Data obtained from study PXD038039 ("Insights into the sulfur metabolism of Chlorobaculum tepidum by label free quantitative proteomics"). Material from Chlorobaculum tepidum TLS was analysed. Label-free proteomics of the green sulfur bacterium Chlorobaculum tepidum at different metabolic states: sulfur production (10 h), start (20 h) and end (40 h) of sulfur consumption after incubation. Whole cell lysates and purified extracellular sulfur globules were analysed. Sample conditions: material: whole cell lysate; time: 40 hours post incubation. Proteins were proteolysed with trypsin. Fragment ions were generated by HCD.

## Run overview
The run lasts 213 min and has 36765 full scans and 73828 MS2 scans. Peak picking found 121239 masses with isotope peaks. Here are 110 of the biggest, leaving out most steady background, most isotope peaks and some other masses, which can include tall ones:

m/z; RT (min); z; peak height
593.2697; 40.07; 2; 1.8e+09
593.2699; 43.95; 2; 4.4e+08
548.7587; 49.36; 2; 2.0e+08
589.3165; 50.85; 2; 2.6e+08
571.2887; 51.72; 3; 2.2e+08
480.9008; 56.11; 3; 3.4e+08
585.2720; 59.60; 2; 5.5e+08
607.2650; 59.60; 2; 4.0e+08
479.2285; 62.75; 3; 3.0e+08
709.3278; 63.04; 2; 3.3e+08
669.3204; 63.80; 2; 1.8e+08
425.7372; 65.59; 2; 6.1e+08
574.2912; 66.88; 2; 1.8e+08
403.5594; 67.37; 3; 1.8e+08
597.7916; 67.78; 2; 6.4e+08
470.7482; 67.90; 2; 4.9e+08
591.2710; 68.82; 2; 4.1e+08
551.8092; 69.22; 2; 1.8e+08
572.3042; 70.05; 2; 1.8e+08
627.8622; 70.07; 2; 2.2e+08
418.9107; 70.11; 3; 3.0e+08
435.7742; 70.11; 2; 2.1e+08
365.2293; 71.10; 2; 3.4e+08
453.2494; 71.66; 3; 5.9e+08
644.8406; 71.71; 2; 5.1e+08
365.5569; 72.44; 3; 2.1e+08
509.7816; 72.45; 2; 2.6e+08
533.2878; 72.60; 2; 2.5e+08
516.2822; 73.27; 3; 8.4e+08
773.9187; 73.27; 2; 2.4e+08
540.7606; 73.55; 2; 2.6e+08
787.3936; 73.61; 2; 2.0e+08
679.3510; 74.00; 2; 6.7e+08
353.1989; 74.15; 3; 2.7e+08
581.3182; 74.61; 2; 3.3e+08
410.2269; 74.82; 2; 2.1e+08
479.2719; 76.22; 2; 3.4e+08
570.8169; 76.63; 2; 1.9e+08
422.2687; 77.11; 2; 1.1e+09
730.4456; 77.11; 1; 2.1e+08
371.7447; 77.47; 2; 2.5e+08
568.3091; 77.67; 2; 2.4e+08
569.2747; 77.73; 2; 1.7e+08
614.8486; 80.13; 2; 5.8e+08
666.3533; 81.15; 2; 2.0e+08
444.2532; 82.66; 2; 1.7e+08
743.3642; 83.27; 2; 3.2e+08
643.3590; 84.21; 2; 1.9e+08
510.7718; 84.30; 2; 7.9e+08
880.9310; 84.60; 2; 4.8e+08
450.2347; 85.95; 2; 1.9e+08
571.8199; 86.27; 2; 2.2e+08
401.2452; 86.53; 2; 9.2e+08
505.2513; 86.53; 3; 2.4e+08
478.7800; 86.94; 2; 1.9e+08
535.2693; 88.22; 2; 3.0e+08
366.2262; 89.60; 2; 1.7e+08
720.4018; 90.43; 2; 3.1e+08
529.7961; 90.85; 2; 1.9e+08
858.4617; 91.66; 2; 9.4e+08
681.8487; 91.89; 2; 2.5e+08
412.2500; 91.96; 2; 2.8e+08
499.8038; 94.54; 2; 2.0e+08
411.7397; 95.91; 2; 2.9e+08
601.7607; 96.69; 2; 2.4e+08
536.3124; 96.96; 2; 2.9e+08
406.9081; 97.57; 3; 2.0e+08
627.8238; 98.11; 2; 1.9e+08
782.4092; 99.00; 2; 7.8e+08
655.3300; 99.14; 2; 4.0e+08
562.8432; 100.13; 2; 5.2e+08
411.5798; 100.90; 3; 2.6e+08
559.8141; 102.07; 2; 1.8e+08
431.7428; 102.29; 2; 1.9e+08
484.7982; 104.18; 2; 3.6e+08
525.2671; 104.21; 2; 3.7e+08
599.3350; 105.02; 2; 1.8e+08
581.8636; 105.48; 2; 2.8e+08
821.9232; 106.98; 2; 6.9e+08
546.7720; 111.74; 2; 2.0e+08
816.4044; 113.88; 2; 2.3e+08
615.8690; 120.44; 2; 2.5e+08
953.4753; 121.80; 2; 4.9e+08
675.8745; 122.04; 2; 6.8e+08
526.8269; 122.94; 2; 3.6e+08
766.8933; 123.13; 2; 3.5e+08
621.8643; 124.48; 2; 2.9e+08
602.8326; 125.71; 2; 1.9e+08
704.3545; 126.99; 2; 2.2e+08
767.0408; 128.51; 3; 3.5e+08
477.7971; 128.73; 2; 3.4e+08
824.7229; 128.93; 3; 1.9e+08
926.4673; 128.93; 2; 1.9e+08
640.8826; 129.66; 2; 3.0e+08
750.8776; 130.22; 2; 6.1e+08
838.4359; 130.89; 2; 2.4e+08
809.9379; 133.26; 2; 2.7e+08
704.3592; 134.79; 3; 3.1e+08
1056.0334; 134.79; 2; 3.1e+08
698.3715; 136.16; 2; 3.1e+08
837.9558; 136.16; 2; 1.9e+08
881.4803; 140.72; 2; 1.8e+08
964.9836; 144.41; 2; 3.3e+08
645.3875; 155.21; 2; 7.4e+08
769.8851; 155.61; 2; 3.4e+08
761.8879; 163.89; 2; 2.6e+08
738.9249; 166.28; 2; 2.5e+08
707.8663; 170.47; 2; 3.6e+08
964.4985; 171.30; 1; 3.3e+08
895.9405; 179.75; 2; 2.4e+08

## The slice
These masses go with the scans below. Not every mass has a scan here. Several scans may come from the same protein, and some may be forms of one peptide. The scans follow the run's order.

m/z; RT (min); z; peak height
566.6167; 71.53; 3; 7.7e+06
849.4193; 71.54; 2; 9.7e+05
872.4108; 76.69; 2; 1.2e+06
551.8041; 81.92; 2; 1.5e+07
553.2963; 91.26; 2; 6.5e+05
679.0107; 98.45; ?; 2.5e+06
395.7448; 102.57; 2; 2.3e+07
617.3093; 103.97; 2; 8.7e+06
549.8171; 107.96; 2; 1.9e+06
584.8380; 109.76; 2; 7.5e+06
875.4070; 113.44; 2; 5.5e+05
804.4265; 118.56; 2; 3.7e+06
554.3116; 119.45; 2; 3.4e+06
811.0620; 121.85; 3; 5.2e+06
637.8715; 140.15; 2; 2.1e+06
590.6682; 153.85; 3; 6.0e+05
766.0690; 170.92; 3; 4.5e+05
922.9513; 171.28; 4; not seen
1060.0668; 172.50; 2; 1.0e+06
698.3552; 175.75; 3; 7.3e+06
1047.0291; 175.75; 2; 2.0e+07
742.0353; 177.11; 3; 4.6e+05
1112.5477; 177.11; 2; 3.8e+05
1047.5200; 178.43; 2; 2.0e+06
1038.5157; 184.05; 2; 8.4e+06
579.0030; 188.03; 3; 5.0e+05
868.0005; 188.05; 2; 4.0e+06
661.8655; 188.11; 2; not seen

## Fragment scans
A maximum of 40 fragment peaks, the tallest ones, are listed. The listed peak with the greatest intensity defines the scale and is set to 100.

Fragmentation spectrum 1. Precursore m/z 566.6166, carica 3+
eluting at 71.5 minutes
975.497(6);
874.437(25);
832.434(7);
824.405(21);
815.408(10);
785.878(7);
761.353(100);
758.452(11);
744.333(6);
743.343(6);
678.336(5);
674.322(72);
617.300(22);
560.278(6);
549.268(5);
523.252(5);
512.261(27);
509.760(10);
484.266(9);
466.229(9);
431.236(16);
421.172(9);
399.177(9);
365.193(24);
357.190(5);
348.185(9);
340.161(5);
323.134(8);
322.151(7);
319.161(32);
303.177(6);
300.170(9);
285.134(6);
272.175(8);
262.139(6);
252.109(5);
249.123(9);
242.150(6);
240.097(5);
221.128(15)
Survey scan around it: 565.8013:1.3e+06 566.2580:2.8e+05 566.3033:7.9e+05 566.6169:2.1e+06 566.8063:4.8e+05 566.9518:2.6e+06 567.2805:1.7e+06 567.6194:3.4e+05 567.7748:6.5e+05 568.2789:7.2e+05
Identified fragments:
mz,ion
303.18,y2
431.24,y3
560.28,y4
617.30,y5
674.32,y6
761.35,y7
874.44,y8
365.19,b3
512.26,b4
824.41,b7
743.34,y7-H2O
744.33,y7-NH3
678.34,b6-H2O
340.16,b6-NH3++
484.27,a4
242.15,int(QL)
252.11,int(NH)
285.13,int(HF)
399.18,int(NHF)
Sequence: INHFPSQLSGGEQQR
Est. probability: 99%
Could also be: -
From: ABC transporter, ATP-binding protein (CT0953, Q8KDU1)

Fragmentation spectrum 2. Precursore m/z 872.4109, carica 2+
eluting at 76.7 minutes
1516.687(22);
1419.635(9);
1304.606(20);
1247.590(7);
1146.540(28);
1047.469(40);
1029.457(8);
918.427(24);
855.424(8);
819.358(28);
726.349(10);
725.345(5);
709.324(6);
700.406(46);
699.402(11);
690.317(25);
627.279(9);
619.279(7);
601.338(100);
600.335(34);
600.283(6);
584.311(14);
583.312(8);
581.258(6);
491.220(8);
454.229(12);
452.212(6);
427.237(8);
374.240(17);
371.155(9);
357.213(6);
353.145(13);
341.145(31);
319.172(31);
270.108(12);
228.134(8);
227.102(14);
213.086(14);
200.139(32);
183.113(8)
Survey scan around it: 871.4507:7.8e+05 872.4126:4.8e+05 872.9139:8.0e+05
Identified fragments:
mz,ion
319.17,y3
491.22,y5
619.28,y6
690.32,y7
819.36,y8
918.43,y9
1047.47,y10
1146.54,y11
1247.59,y12
1304.61,y13
1419.64,y14
1516.69,y15
228.13,b2
1029.46,y10-H2O
581.26,b6-NH3
200.14,a2
213.09,int(PD)
270.11,int(PDG)
371.16,int(PDGT)
Sequence: NLPDGTVEVEAQGDSGR
Est. probability: 99%
Could also be: -
From: Acylphosphatase (acyP, Q8KG42)

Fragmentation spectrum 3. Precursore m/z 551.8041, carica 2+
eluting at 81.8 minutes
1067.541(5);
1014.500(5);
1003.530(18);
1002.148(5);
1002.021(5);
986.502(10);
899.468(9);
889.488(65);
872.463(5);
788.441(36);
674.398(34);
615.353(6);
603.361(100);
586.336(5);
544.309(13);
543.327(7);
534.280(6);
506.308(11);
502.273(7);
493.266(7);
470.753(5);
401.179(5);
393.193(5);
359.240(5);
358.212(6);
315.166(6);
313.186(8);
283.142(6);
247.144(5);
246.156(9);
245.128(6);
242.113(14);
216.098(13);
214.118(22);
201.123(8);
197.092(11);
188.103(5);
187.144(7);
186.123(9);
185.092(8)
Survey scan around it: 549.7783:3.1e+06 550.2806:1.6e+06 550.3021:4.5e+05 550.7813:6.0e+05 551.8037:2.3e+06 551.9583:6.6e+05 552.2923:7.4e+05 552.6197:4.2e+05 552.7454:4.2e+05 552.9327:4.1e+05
Identified fragments:
mz,ion
246.16,y2
359.24,y3
506.31,y4
603.36,y5
674.40,y6
788.44,y7
889.49,y8
1003.53,y9
502.27,y9++
214.12,b2
315.17,b3
586.34,y5-NH3
872.46,y8-NH3
986.50,y9-NH3
493.27,y9-H2O++
197.09,b2-NH3
186.12,a2
188.10,int(NT-CO)
216.10,int(NT)
245.13,int(PF)
283.14,int(NAP)
358.21,int(PFI)
401.18,int(NTNA)
Sequence: VNTNAPFIAR
Est. probability: 99%
Could also be: -
From: CinA-like protein (CT2029, Q8KAX2)

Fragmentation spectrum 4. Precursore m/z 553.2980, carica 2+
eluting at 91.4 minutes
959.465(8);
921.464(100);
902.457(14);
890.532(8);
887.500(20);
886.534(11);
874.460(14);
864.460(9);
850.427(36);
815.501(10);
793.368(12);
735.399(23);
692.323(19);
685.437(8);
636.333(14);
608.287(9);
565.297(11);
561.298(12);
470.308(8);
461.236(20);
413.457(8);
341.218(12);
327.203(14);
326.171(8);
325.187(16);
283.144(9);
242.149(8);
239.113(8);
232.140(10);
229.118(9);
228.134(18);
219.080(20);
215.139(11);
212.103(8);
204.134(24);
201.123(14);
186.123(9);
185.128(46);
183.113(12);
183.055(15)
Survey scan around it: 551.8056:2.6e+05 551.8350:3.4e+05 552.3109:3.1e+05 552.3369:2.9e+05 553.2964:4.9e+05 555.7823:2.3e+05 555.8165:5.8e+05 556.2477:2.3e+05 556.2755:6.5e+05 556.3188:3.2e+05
Identified fragments:
mz,ion
204.13,y2
565.30,y5
636.33,y6
735.40,y7
850.43,y8
921.46,y9
461.24,y9++
185.13,b2
692.32,b7
902.46,b9
186.12,y2-H2O
874.46,a9
Sequence: ALADVAEPLGK, carrying a sodium ion in place of a proton (+21.982 Da) at an undetermined site
Est. probability: 90%
Could also be: -
From: Chlorosome envelope protein B (csmB, Q46383)

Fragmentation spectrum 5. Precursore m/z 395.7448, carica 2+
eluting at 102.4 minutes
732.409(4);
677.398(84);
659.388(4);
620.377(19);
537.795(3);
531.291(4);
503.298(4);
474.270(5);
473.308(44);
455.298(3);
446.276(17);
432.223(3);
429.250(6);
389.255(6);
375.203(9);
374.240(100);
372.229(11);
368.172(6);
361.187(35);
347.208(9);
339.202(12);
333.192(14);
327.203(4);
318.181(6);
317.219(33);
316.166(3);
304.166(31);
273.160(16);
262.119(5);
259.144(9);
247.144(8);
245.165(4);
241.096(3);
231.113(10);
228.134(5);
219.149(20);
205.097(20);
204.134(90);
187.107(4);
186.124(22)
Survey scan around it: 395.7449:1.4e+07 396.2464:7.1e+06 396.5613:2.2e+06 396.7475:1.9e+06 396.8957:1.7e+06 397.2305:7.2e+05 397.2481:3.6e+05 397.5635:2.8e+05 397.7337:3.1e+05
Identified fragments:
mz,ion
204.13,y2
318.18,y4
677.40,y7
339.20,y7++
374.24,b3
473.31,b4
186.12,y2-H2O
187.11,y2-NH3
455.30,b4-H2O
219.15,int(FV-CO)
247.14,int(FV)
304.17,int(FVG)
361.19,int(FVGG)
Sequence: ILFVGGGK
Est. probability: 35%
Could also be: -
From: precorrin-2 dehydrogenase (CT2239, Q8KAC4), if the peptide is right

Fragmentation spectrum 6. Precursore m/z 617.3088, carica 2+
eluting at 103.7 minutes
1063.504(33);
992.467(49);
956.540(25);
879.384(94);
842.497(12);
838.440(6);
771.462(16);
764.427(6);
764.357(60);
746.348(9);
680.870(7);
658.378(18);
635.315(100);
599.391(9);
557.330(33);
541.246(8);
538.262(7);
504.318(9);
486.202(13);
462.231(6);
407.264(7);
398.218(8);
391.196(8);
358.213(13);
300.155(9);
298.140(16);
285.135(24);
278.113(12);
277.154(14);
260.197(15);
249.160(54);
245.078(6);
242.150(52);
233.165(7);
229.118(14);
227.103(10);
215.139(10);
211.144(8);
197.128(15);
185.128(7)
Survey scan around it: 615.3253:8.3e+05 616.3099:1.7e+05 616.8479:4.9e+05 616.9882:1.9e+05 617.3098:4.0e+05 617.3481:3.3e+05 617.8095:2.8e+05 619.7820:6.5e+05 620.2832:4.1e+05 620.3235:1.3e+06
Identified fragments:
mz,ion
538.26,y4
635.32,y5
764.36,y6
879.38,y7
992.47,y8
1063.50,y9
242.15,b3
746.35,y6-H2O
185.13,int(LA)
227.10,int(EP)
229.12,int(LD)
245.08,int(DE)
300.16,int(ALD)
Sequence: GLALDEPSFER
Est. probability: 99%
Could also be: -
From: CinA-like protein (CT2029, Q8KAX2)
Likely also present: IYNALTPEALK, charge 2, m/z 616.85; its peaks: y2 260.20, b2 277.15, b3 391.20, b4 462.23, y5 557.33, y6 658.38, y7 771.46, y8 842.50, y9 956.54

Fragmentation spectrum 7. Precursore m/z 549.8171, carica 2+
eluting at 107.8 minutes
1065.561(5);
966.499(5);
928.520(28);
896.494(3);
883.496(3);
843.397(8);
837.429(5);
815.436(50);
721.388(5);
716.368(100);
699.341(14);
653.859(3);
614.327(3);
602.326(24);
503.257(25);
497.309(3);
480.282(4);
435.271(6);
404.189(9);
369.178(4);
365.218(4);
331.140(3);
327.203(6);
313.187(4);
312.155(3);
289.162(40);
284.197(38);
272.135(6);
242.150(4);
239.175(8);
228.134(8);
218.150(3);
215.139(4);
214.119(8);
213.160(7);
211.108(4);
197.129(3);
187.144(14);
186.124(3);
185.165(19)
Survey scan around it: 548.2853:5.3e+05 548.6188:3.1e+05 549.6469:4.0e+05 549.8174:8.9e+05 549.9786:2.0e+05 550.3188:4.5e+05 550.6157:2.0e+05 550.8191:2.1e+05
Identified fragments:
mz,ion
289.16,y2
404.19,y3
503.26,y4
602.33,y5
716.37,y6
815.44,y7
928.52,y8
284.20,b3
497.31,b5
272.14,y2-NH3
699.34,y6-NH3
480.28,b5-NH3
185.17,int(LV-CO)
186.12,int(VN-CO)
213.16,int(LV)
214.12,int(VN)
313.19,int(VNV)
327.20,int(LVN)
Sequence: GILVNVVDNR
Est. probability: 99%
Could also be: -
From: precorrin-2 dehydrogenase (CT2239, Q8KAC4)

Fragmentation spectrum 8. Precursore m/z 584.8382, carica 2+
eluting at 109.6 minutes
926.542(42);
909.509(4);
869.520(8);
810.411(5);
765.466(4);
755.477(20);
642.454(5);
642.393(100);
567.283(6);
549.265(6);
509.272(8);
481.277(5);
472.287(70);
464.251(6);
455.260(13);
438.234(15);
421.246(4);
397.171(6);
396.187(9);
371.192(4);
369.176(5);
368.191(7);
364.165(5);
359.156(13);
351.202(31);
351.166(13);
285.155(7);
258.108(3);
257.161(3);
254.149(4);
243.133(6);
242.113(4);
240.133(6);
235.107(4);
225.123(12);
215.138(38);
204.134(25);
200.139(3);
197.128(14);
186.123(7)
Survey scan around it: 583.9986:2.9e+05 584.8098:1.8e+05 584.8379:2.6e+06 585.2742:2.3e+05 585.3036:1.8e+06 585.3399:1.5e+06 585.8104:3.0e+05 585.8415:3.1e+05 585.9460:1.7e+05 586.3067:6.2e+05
Identified fragments:
mz,ion
472.29,y4
642.39,y6
755.48,y7
869.52,y8
926.54,y9
243.13,b2
455.26,y4-NH3
909.51,y9-NH3
225.12,b2-H2O
396.19,b4-H2O
397.17,b4-NH3
509.27,b5-H2O
567.28,b6-NH3
215.14,a2
197.13,int(PV)
285.16,int(LGN)
Sequence: ELGNIGIPVTR
Est. probability: 99%
Could also be: -
From: CinA-like protein (CT2029, Q8KAX2)

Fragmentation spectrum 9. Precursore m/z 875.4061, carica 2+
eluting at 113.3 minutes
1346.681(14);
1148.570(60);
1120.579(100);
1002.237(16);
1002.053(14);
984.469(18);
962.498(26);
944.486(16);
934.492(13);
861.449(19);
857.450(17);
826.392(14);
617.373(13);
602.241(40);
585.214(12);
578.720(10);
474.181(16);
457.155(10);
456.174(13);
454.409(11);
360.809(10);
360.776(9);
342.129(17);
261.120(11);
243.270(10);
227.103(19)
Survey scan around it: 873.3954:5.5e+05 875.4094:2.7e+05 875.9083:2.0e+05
Identified fragments:
mz,ion
261.12,y2
602.24,y5
861.45,b7
962.50,b8
1148.57,b9
585.21,y5-NH3
944.49,b8-H2O
1120.58,a9
342.13,int(PED)
456.17,int(PEDN)
Sequence: LREFVSETWPEDNQ
Est. probability: 90%
Could also be: -
From: precorrin-2 dehydrogenase (CT2239, Q8KAC4)

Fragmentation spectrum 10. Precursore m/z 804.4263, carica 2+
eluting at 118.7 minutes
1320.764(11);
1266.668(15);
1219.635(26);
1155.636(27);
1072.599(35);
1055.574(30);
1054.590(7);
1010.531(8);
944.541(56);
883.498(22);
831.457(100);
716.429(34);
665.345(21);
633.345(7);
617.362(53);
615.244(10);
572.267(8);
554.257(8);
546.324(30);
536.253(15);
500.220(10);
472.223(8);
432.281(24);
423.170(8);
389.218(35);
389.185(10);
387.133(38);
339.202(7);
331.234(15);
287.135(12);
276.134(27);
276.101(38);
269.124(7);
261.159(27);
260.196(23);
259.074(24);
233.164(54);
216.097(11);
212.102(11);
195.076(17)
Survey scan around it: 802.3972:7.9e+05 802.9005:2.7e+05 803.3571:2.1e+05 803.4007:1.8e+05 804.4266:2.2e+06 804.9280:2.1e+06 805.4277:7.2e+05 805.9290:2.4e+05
Identified fragments:
mz,ion
260.20,y2
331.23,y3
432.28,y4
546.32,y5
617.36,y6
716.43,y7
831.46,y8
944.54,y9
1072.60,y10
1219.64,y11
261.16,b2
389.22,b3
536.25,b4
1054.59,y10-H2O
1055.57,y10-NH3
1155.64,y11-CH4SO
665.35,y12-H2O++
233.16,a2
216.10,int(NT)
269.12,int(ANT-H2O)
276.10,int(QM[Oxidation])
276.13,int(FQ)
287.14,int(ANT)
389.19,int(M[Oxidation]QI)
423.17,int(FQM[Oxidation])
Sequence: LFQM[Oxidation]QIDVANTALK
Est. probability: 99%
Could also be: -
From: Chlorosome envelope protein B (csmB, Q46383)

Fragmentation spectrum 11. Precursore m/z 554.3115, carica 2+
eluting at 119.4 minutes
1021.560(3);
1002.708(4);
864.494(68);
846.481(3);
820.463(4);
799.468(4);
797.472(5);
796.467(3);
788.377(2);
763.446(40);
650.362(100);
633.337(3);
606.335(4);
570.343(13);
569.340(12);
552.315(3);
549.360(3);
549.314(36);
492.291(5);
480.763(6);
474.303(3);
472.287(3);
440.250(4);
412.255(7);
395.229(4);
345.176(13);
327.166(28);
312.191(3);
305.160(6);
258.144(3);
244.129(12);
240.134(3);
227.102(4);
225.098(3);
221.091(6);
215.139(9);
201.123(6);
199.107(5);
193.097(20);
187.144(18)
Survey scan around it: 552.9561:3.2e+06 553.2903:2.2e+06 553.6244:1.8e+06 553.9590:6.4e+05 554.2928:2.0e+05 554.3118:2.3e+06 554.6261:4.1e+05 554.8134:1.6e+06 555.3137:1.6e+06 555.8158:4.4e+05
Identified fragments:
mz,ion
492.29,y4
549.31,y5
650.36,y6
763.45,y7
864.49,y8
244.13,b3
345.18,b4
305.16,y2-NH3
633.34,y6-NH3
846.48,y8-H2O
327.17,b4-H2O
440.25,b5-H2O
187.14,int(TI-CO)
201.12,int(VT)
215.14,int(TI)
240.13,int(GVT-H2O)
258.14,int(GVT)
Sequence: SGVTITGGLFR
Est. probability: 99%
Could also be: -
From: Undecaprenyl-diphosphatase (uppP, Q8KFJ7)

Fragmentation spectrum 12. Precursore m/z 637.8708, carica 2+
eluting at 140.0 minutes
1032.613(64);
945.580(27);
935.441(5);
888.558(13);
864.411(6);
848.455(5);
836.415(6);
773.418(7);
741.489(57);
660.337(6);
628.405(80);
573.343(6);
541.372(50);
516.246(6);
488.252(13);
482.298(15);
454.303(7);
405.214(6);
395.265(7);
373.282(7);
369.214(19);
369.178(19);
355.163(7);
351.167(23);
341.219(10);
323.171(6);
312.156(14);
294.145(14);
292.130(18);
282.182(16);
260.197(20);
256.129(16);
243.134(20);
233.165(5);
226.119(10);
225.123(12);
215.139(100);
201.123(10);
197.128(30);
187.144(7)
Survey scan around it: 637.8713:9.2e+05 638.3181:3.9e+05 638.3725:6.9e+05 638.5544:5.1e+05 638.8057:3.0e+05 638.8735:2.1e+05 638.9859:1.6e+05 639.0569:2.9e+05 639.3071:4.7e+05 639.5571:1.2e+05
Identified fragments:
mz,ion
260.20,y2
373.28,y3
541.37,y5
628.41,y6
741.49,y7
888.56,y8
945.58,y9
1032.61,y10
243.13,b2
225.12,b2-H2O
312.16,b3-H2O
369.18,b4-H2O
516.25,b5-H2O
215.14,a2
201.12,int(LS)
256.13,int(SPA)
282.18,int(PAI)
292.13,int(SGF)
369.21,int(ISPA)
395.27,int(PAII)
405.21,int(LSGF)
Sequence: ELSGFISPAIIK
Est. probability: 99%
Could also be: -
From: precorrin-2 dehydrogenase (CT2239, Q8KAC4)

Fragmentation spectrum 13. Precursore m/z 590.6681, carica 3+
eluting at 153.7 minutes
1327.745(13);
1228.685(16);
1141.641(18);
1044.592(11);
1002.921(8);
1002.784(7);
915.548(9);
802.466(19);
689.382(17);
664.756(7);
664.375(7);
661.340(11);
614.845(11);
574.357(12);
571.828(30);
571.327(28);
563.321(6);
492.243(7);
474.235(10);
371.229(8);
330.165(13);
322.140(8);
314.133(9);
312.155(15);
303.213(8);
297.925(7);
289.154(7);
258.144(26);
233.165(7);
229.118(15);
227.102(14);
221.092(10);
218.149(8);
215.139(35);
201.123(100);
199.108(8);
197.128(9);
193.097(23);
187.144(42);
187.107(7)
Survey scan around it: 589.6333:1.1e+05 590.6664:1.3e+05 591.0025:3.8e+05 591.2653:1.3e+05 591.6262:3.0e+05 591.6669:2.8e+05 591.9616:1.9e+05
Identified fragments:
mz,ion
574.36,y5
689.38,y6
802.47,y7
915.55,y8
1044.59,y9
1141.64,y10
571.33,y10++
1228.69,y11
614.85,y11++
1327.75,y12
664.38,y12++
229.12,b2
330.17,b3
187.11,y2-NH3
312.16,b3-H2O
201.12,a2
187.14,int(IT-CO)
197.13,int(IT-H2O)
199.11,int(PE-CO)
215.14,int(IT)
227.10,int(PE)
314.13,int(SPE)
371.23,int(ELK)
571.83,y10++ M+1
Sequence: DITIVSPEIIDELKGK
Est. probability: 99%
Could also be: -
From: precorrin-2 dehydrogenase (CT2239, Q8KAC4)

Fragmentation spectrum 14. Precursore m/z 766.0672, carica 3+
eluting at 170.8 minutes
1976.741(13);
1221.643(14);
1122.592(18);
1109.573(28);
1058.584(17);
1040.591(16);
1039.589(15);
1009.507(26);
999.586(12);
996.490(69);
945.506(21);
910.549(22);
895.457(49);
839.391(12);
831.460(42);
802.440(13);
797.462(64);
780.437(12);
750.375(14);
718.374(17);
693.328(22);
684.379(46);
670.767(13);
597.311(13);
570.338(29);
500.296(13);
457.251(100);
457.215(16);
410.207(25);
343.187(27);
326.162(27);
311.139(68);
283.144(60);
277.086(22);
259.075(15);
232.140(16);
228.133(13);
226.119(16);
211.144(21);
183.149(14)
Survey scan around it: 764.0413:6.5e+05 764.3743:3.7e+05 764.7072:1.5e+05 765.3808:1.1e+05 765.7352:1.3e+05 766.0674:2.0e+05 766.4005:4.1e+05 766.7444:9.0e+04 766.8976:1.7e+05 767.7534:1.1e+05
Identified fragments: no assignments
Sequence: no confident match
Several fragments fit a peptide of similar m/z: WRPPVSGTDIM[Oxidation]ELLNLPQGR, charge 3, m/z 765.74; its peaks: y2 232.14, b2 343.19, y4 457.25, y5 570.34, y6 684.38, y7 797.46, y8 910.55, b9 996.49, y9 1039.59, b10 1109.57

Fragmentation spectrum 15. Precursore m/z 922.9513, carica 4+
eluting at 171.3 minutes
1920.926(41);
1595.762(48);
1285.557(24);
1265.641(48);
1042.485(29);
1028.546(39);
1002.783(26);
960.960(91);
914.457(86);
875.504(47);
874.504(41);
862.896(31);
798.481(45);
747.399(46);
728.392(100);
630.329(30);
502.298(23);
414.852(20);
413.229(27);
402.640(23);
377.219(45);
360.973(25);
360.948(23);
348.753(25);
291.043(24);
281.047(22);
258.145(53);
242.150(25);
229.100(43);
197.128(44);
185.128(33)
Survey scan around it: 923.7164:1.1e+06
Identified fragments: no assignments
Sequence: not identified

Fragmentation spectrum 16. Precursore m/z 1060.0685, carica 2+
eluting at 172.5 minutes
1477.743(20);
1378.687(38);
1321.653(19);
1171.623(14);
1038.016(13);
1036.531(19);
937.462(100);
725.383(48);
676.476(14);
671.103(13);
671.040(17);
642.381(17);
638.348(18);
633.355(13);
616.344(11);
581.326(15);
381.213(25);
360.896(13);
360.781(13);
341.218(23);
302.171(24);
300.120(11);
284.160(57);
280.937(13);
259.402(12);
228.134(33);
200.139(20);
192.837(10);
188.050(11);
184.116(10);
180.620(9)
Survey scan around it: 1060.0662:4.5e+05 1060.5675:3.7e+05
Identified fragments:
mz,ion
381.21,y3
581.33,y5
638.35,y6
725.38,y7
937.46,y9
1036.53,y10
1321.65,y13
1378.69,y14
1477.74,y15
302.17,b3
642.38,b6
284.16,b3-H2O
200.14,int(LN-CO)
228.13,int(LN)
300.12,int(PDS)
341.22,int(LLN)
Sequence: STLLNIVGGLDVPDSGTVSFK
Est. probability: 99%
Could also be: -
From: ABC transporter, ATP-binding protein (CT0953, Q8KDU1)

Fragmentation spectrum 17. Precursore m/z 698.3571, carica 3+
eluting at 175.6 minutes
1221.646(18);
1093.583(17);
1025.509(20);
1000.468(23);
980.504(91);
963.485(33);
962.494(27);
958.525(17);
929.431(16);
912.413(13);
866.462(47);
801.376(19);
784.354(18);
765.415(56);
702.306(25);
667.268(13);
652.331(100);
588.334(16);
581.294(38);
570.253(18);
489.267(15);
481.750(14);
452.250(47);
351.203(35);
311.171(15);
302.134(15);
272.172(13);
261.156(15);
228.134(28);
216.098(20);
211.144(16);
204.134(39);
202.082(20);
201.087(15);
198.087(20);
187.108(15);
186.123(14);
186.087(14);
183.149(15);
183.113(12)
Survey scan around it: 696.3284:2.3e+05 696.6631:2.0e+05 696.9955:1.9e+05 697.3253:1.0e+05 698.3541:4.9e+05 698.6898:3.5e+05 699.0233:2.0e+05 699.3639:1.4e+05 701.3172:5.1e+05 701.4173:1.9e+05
Identified fragments:
mz,ion
204.13,y2
351.20,y3
452.25,y4
581.29,y5
652.33,y6
765.42,y7
866.46,y8
980.50,y9
1093.58,y10
1221.65,y12
202.08,b2
702.31,b7
801.38,b8
929.43,b10
1000.47,b11
186.12,y2-H2O
187.11,y2-NH3
962.49,y9-H2O
963.49,y9-NH3
481.75,y9-H2O++
570.25,b6-NH3
784.35,b8-NH3
912.41,b10-NH3
198.09,int(TN-H2O)
201.09,int(AE)
216.10,int(TN)
228.13,int(NI)
302.13,int(AET)
Sequence: SNGTNIDVAGAINTLAETFGK
Est. probability: 99%
Could also be: -
From: Chlorosome envelope protein B (csmB, Q46383)

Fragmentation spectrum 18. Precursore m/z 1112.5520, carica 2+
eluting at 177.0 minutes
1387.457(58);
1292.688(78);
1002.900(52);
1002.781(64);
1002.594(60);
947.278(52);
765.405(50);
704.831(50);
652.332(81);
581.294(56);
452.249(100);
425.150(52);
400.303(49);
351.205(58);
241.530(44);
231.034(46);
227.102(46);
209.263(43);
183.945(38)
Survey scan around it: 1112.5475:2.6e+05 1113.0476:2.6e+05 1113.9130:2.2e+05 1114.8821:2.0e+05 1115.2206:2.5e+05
Against scan 17, this peptide measures about 131.04 Da heavier. Recurring here: scan 17's y3, y4, y5, y6 and y7.
Identified fragments:
mz,ion
351.21,y3
452.25,y4
581.29,y5
652.33,y6
765.41,y7
1292.69,y13
Sequence: MSNGTNIDVAGAINTLAETFGK
Est. probability: 90%
Could also be: -
From: Chlorosome envelope protein B (csmB, Q46383)

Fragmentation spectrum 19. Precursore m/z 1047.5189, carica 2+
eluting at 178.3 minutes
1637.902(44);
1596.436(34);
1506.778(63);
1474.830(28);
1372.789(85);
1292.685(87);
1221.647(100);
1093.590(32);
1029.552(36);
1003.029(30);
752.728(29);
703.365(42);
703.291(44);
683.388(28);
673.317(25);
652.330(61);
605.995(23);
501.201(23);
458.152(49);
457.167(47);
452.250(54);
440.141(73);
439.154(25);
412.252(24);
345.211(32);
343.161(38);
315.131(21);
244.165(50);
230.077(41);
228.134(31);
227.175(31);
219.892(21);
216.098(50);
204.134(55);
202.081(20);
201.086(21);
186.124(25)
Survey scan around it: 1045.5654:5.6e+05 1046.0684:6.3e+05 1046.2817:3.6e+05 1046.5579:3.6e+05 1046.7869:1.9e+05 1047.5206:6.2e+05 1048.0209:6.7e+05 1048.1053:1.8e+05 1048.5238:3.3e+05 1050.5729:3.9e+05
Relative to scan 17, this peptide measures about 0.97 Da heavier. The peaks in common include that scan's y2, y4, y6, y10 and y12. Moved by the same mass: scan 17's b7 to 703.29.
Identified fragments:
mz,ion
204.13,y2
452.25,y4
652.33,y6
1093.59,y10
1221.65,y12
1292.69,y13
1506.78,y15
703.29,b7
186.12,y2-H2O
457.17,b5-H2O
458.15,b5-NH3
228.13,int(VAG)
343.16,int(NID)
Sequence: SN[Deamidated]GTNIDVAGAINTLAETFGK
Est. probability: 60%
Could also be: SNGTN[Deamidated]IDVAGAINTLAETFGK (confidence 30%)
From: Chlorosome envelope protein B (csmB, Q46383)

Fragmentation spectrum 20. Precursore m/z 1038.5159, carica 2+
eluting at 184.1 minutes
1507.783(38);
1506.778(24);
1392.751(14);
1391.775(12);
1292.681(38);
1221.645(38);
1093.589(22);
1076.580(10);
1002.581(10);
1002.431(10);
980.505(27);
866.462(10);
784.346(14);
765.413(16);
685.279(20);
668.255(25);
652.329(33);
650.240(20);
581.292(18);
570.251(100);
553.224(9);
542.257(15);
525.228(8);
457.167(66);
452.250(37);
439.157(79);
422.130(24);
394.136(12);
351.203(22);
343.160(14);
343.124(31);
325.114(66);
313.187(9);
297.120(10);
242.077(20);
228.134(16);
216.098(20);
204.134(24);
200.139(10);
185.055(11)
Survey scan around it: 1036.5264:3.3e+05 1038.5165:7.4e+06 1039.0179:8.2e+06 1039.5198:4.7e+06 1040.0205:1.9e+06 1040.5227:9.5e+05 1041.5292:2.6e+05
Against scan 17, the neutral mass is about 17.03 Da lighter. Recurring here: that scan's y4, y5, y6, y7, y8, y9, y10 and y12. Moved by the same mass: scan 17's b2 to 185.06, b7 to 685.28, b8 to 784.35.
Identified fragments:
mz,ion
204.13,y2
351.20,y3
452.25,y4
581.29,y5
652.33,y6
765.41,y7
866.46,y8
980.51,y9
1093.59,y10
1221.65,y12
1292.68,y13
1506.78,y15
185.06,b2
242.08,b3
343.12,b4
457.17,b5
570.25,b6
685.28,b7
784.35,b8
325.11,b4-H2O
439.16,b5-H2O
553.22,b6-NH3
668.26,b7-NH3
542.26,a6
200.14,int(NI-CO)
216.10,int(TN)
228.13,int(NI)
313.19,int(AGAI)
343.16,int(NID)
1507.78,y15 M+1
Sequence: SN[Ammonia-loss]GTNIDVAGAINTLAETFGK
Est. probability: 70%
Could also be: -
From: Chlorosome envelope protein B (csmB, Q46383), if the peptide is right

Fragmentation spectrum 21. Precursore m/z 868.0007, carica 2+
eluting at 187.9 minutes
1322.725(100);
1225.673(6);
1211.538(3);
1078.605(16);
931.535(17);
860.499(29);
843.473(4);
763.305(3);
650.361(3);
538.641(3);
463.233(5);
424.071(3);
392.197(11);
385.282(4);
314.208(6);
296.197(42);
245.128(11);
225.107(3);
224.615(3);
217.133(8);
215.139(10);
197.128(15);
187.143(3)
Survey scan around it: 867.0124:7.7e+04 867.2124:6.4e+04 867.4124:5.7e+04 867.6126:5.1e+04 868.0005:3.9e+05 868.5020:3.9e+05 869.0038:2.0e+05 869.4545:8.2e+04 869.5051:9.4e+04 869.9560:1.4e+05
Identified fragments:
mz,ion
650.36,y6
860.50,y8
931.54,y9
1078.61,y10
1225.67,y11
1322.73,y12
215.14,b2
314.21,b3
843.47,y8-NH3
197.13,b2-H2O
296.20,b3-H2O
187.14,a2
217.13,int(PF-CO)
245.13,int(PF)
392.20,int(PFF)
463.23,int(PFFA)
Sequence: LTVVPFFAPLSGAFIR
Est. probability: 99%
Could also be: -
From: CinA-like protein (CT2029, Q8KAX2)

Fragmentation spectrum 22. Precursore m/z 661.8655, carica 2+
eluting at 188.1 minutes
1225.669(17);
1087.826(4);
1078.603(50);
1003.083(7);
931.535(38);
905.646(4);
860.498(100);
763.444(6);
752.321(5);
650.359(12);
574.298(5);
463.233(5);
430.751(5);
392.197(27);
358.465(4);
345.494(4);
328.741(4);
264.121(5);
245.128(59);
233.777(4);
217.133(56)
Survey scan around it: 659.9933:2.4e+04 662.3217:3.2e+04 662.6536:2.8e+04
Compared with scan 21, the neutral mass is about 412.27 Da lighter. The peaks in common include scan 21's y6, y8, y9, y10 and y11.
Identified fragments:
mz,ion
650.36,y6
763.44,y7
860.50,y8
430.75,y8++
931.54,y9
1078.60,y10
1225.67,y11
245.13,b2
392.20,b3
463.23,b4
217.13,a2
Sequence: PFFAPLSGAFIR
Est. probability: 99%
Could also be: -
From: CinA-like protein (CT2029, Q8KAX2)

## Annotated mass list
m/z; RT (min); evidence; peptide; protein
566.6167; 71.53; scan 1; INHFPSQLSGGEQQR; ABC transporter, ATP-binding protein (Q8KDU1)
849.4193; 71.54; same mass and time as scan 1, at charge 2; INHFPSQLSGGEQQR; ABC transporter, ATP-binding protein (Q8KDU1)
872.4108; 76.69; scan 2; NLPDGTVEVEAQGDSGR; acyP
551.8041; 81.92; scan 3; VNTNAPFIAR; CT2029
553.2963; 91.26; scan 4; ALADVAEPLGK + a sodium ion in place of a proton (+21.982 Da) (site open); csmB
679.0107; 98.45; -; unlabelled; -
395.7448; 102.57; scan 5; ILFVGGGK (only a guess); precorrin-2 dehydrogenase (Q8KAC4), if the peptide is right
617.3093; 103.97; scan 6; GLALDEPSFER; CT2029
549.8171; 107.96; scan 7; GILVNVVDNR; precorrin-2 dehydrogenase (Q8KAC4)
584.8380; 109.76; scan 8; ELGNIGIPVTR; CT2029
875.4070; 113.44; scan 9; LREFVSETWPEDNQ; precorrin-2 dehydrogenase (Q8KAC4)
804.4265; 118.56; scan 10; LFQM[Oxidation]QIDVANTALK; csmB
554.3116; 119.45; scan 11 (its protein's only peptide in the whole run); SGVTITGGLFR; uppP (rests on one peptide)
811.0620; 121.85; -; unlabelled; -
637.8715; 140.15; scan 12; ELSGFISPAIIK; precorrin-2 dehydrogenase (Q8KAC4)
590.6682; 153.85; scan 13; DITIVSPEIIDELKGK; precorrin-2 dehydrogenase (Q8KAC4)
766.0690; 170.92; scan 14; unlabelled; -
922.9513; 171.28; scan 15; unlabelled; -
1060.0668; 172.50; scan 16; STLLNIVGGLDVPDSGTVSFK; ABC transporter, ATP-binding protein (Q8KDU1)
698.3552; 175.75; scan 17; SNGTNIDVAGAINTLAETFGK; csmB
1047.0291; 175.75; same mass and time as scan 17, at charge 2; SNGTNIDVAGAINTLAETFGK; csmB
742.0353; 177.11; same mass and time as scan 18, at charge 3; MSNGTNIDVAGAINTLAETFGK; csmB
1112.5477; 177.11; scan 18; MSNGTNIDVAGAINTLAETFGK; csmB
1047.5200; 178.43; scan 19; SN[Deamidated]GTNIDVAGAINTLAETFGK (uncertain); csmB
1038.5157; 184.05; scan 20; SN[Ammonia-loss]GTNIDVAGAINTLAETFGK (uncertain); csmB, if the peptide is right
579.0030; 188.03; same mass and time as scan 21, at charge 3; LTVVPFFAPLSGAFIR; CT2029
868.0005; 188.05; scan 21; LTVVPFFAPLSGAFIR; CT2029
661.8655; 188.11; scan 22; PFFAPLSGAFIR; CT2029

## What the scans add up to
- Scans 1 and 16: 2 peptides of ABC transporter, ATP-binding protein (CT0953, Q8KDU1). These scans cover residues 55-75 and 140-154 of its 241 residues.
- Scans 3, 6, 8, 21 and 22: 5 peptides of CinA-like protein (CT2029, Q8KAX2). These scans cover residues 18-38, 88-98 and 166-181 of its 423 residues.
- Scans 4, 10, 17, 18 and 19: 4 peptides of Chlorosome envelope protein B (csmB, Q46383). These scans cover residues 1-47 of its 75 residues. Scan 20 may belong here too.
- Scans 7, 9, 12 and 13: 4 peptides of precorrin-2 dehydrogenase (CT2239, Q8KAC4). These scans cover residues 42-57, 98-119 and 144-157 of its 157 residues. Scan 5 may belong here too.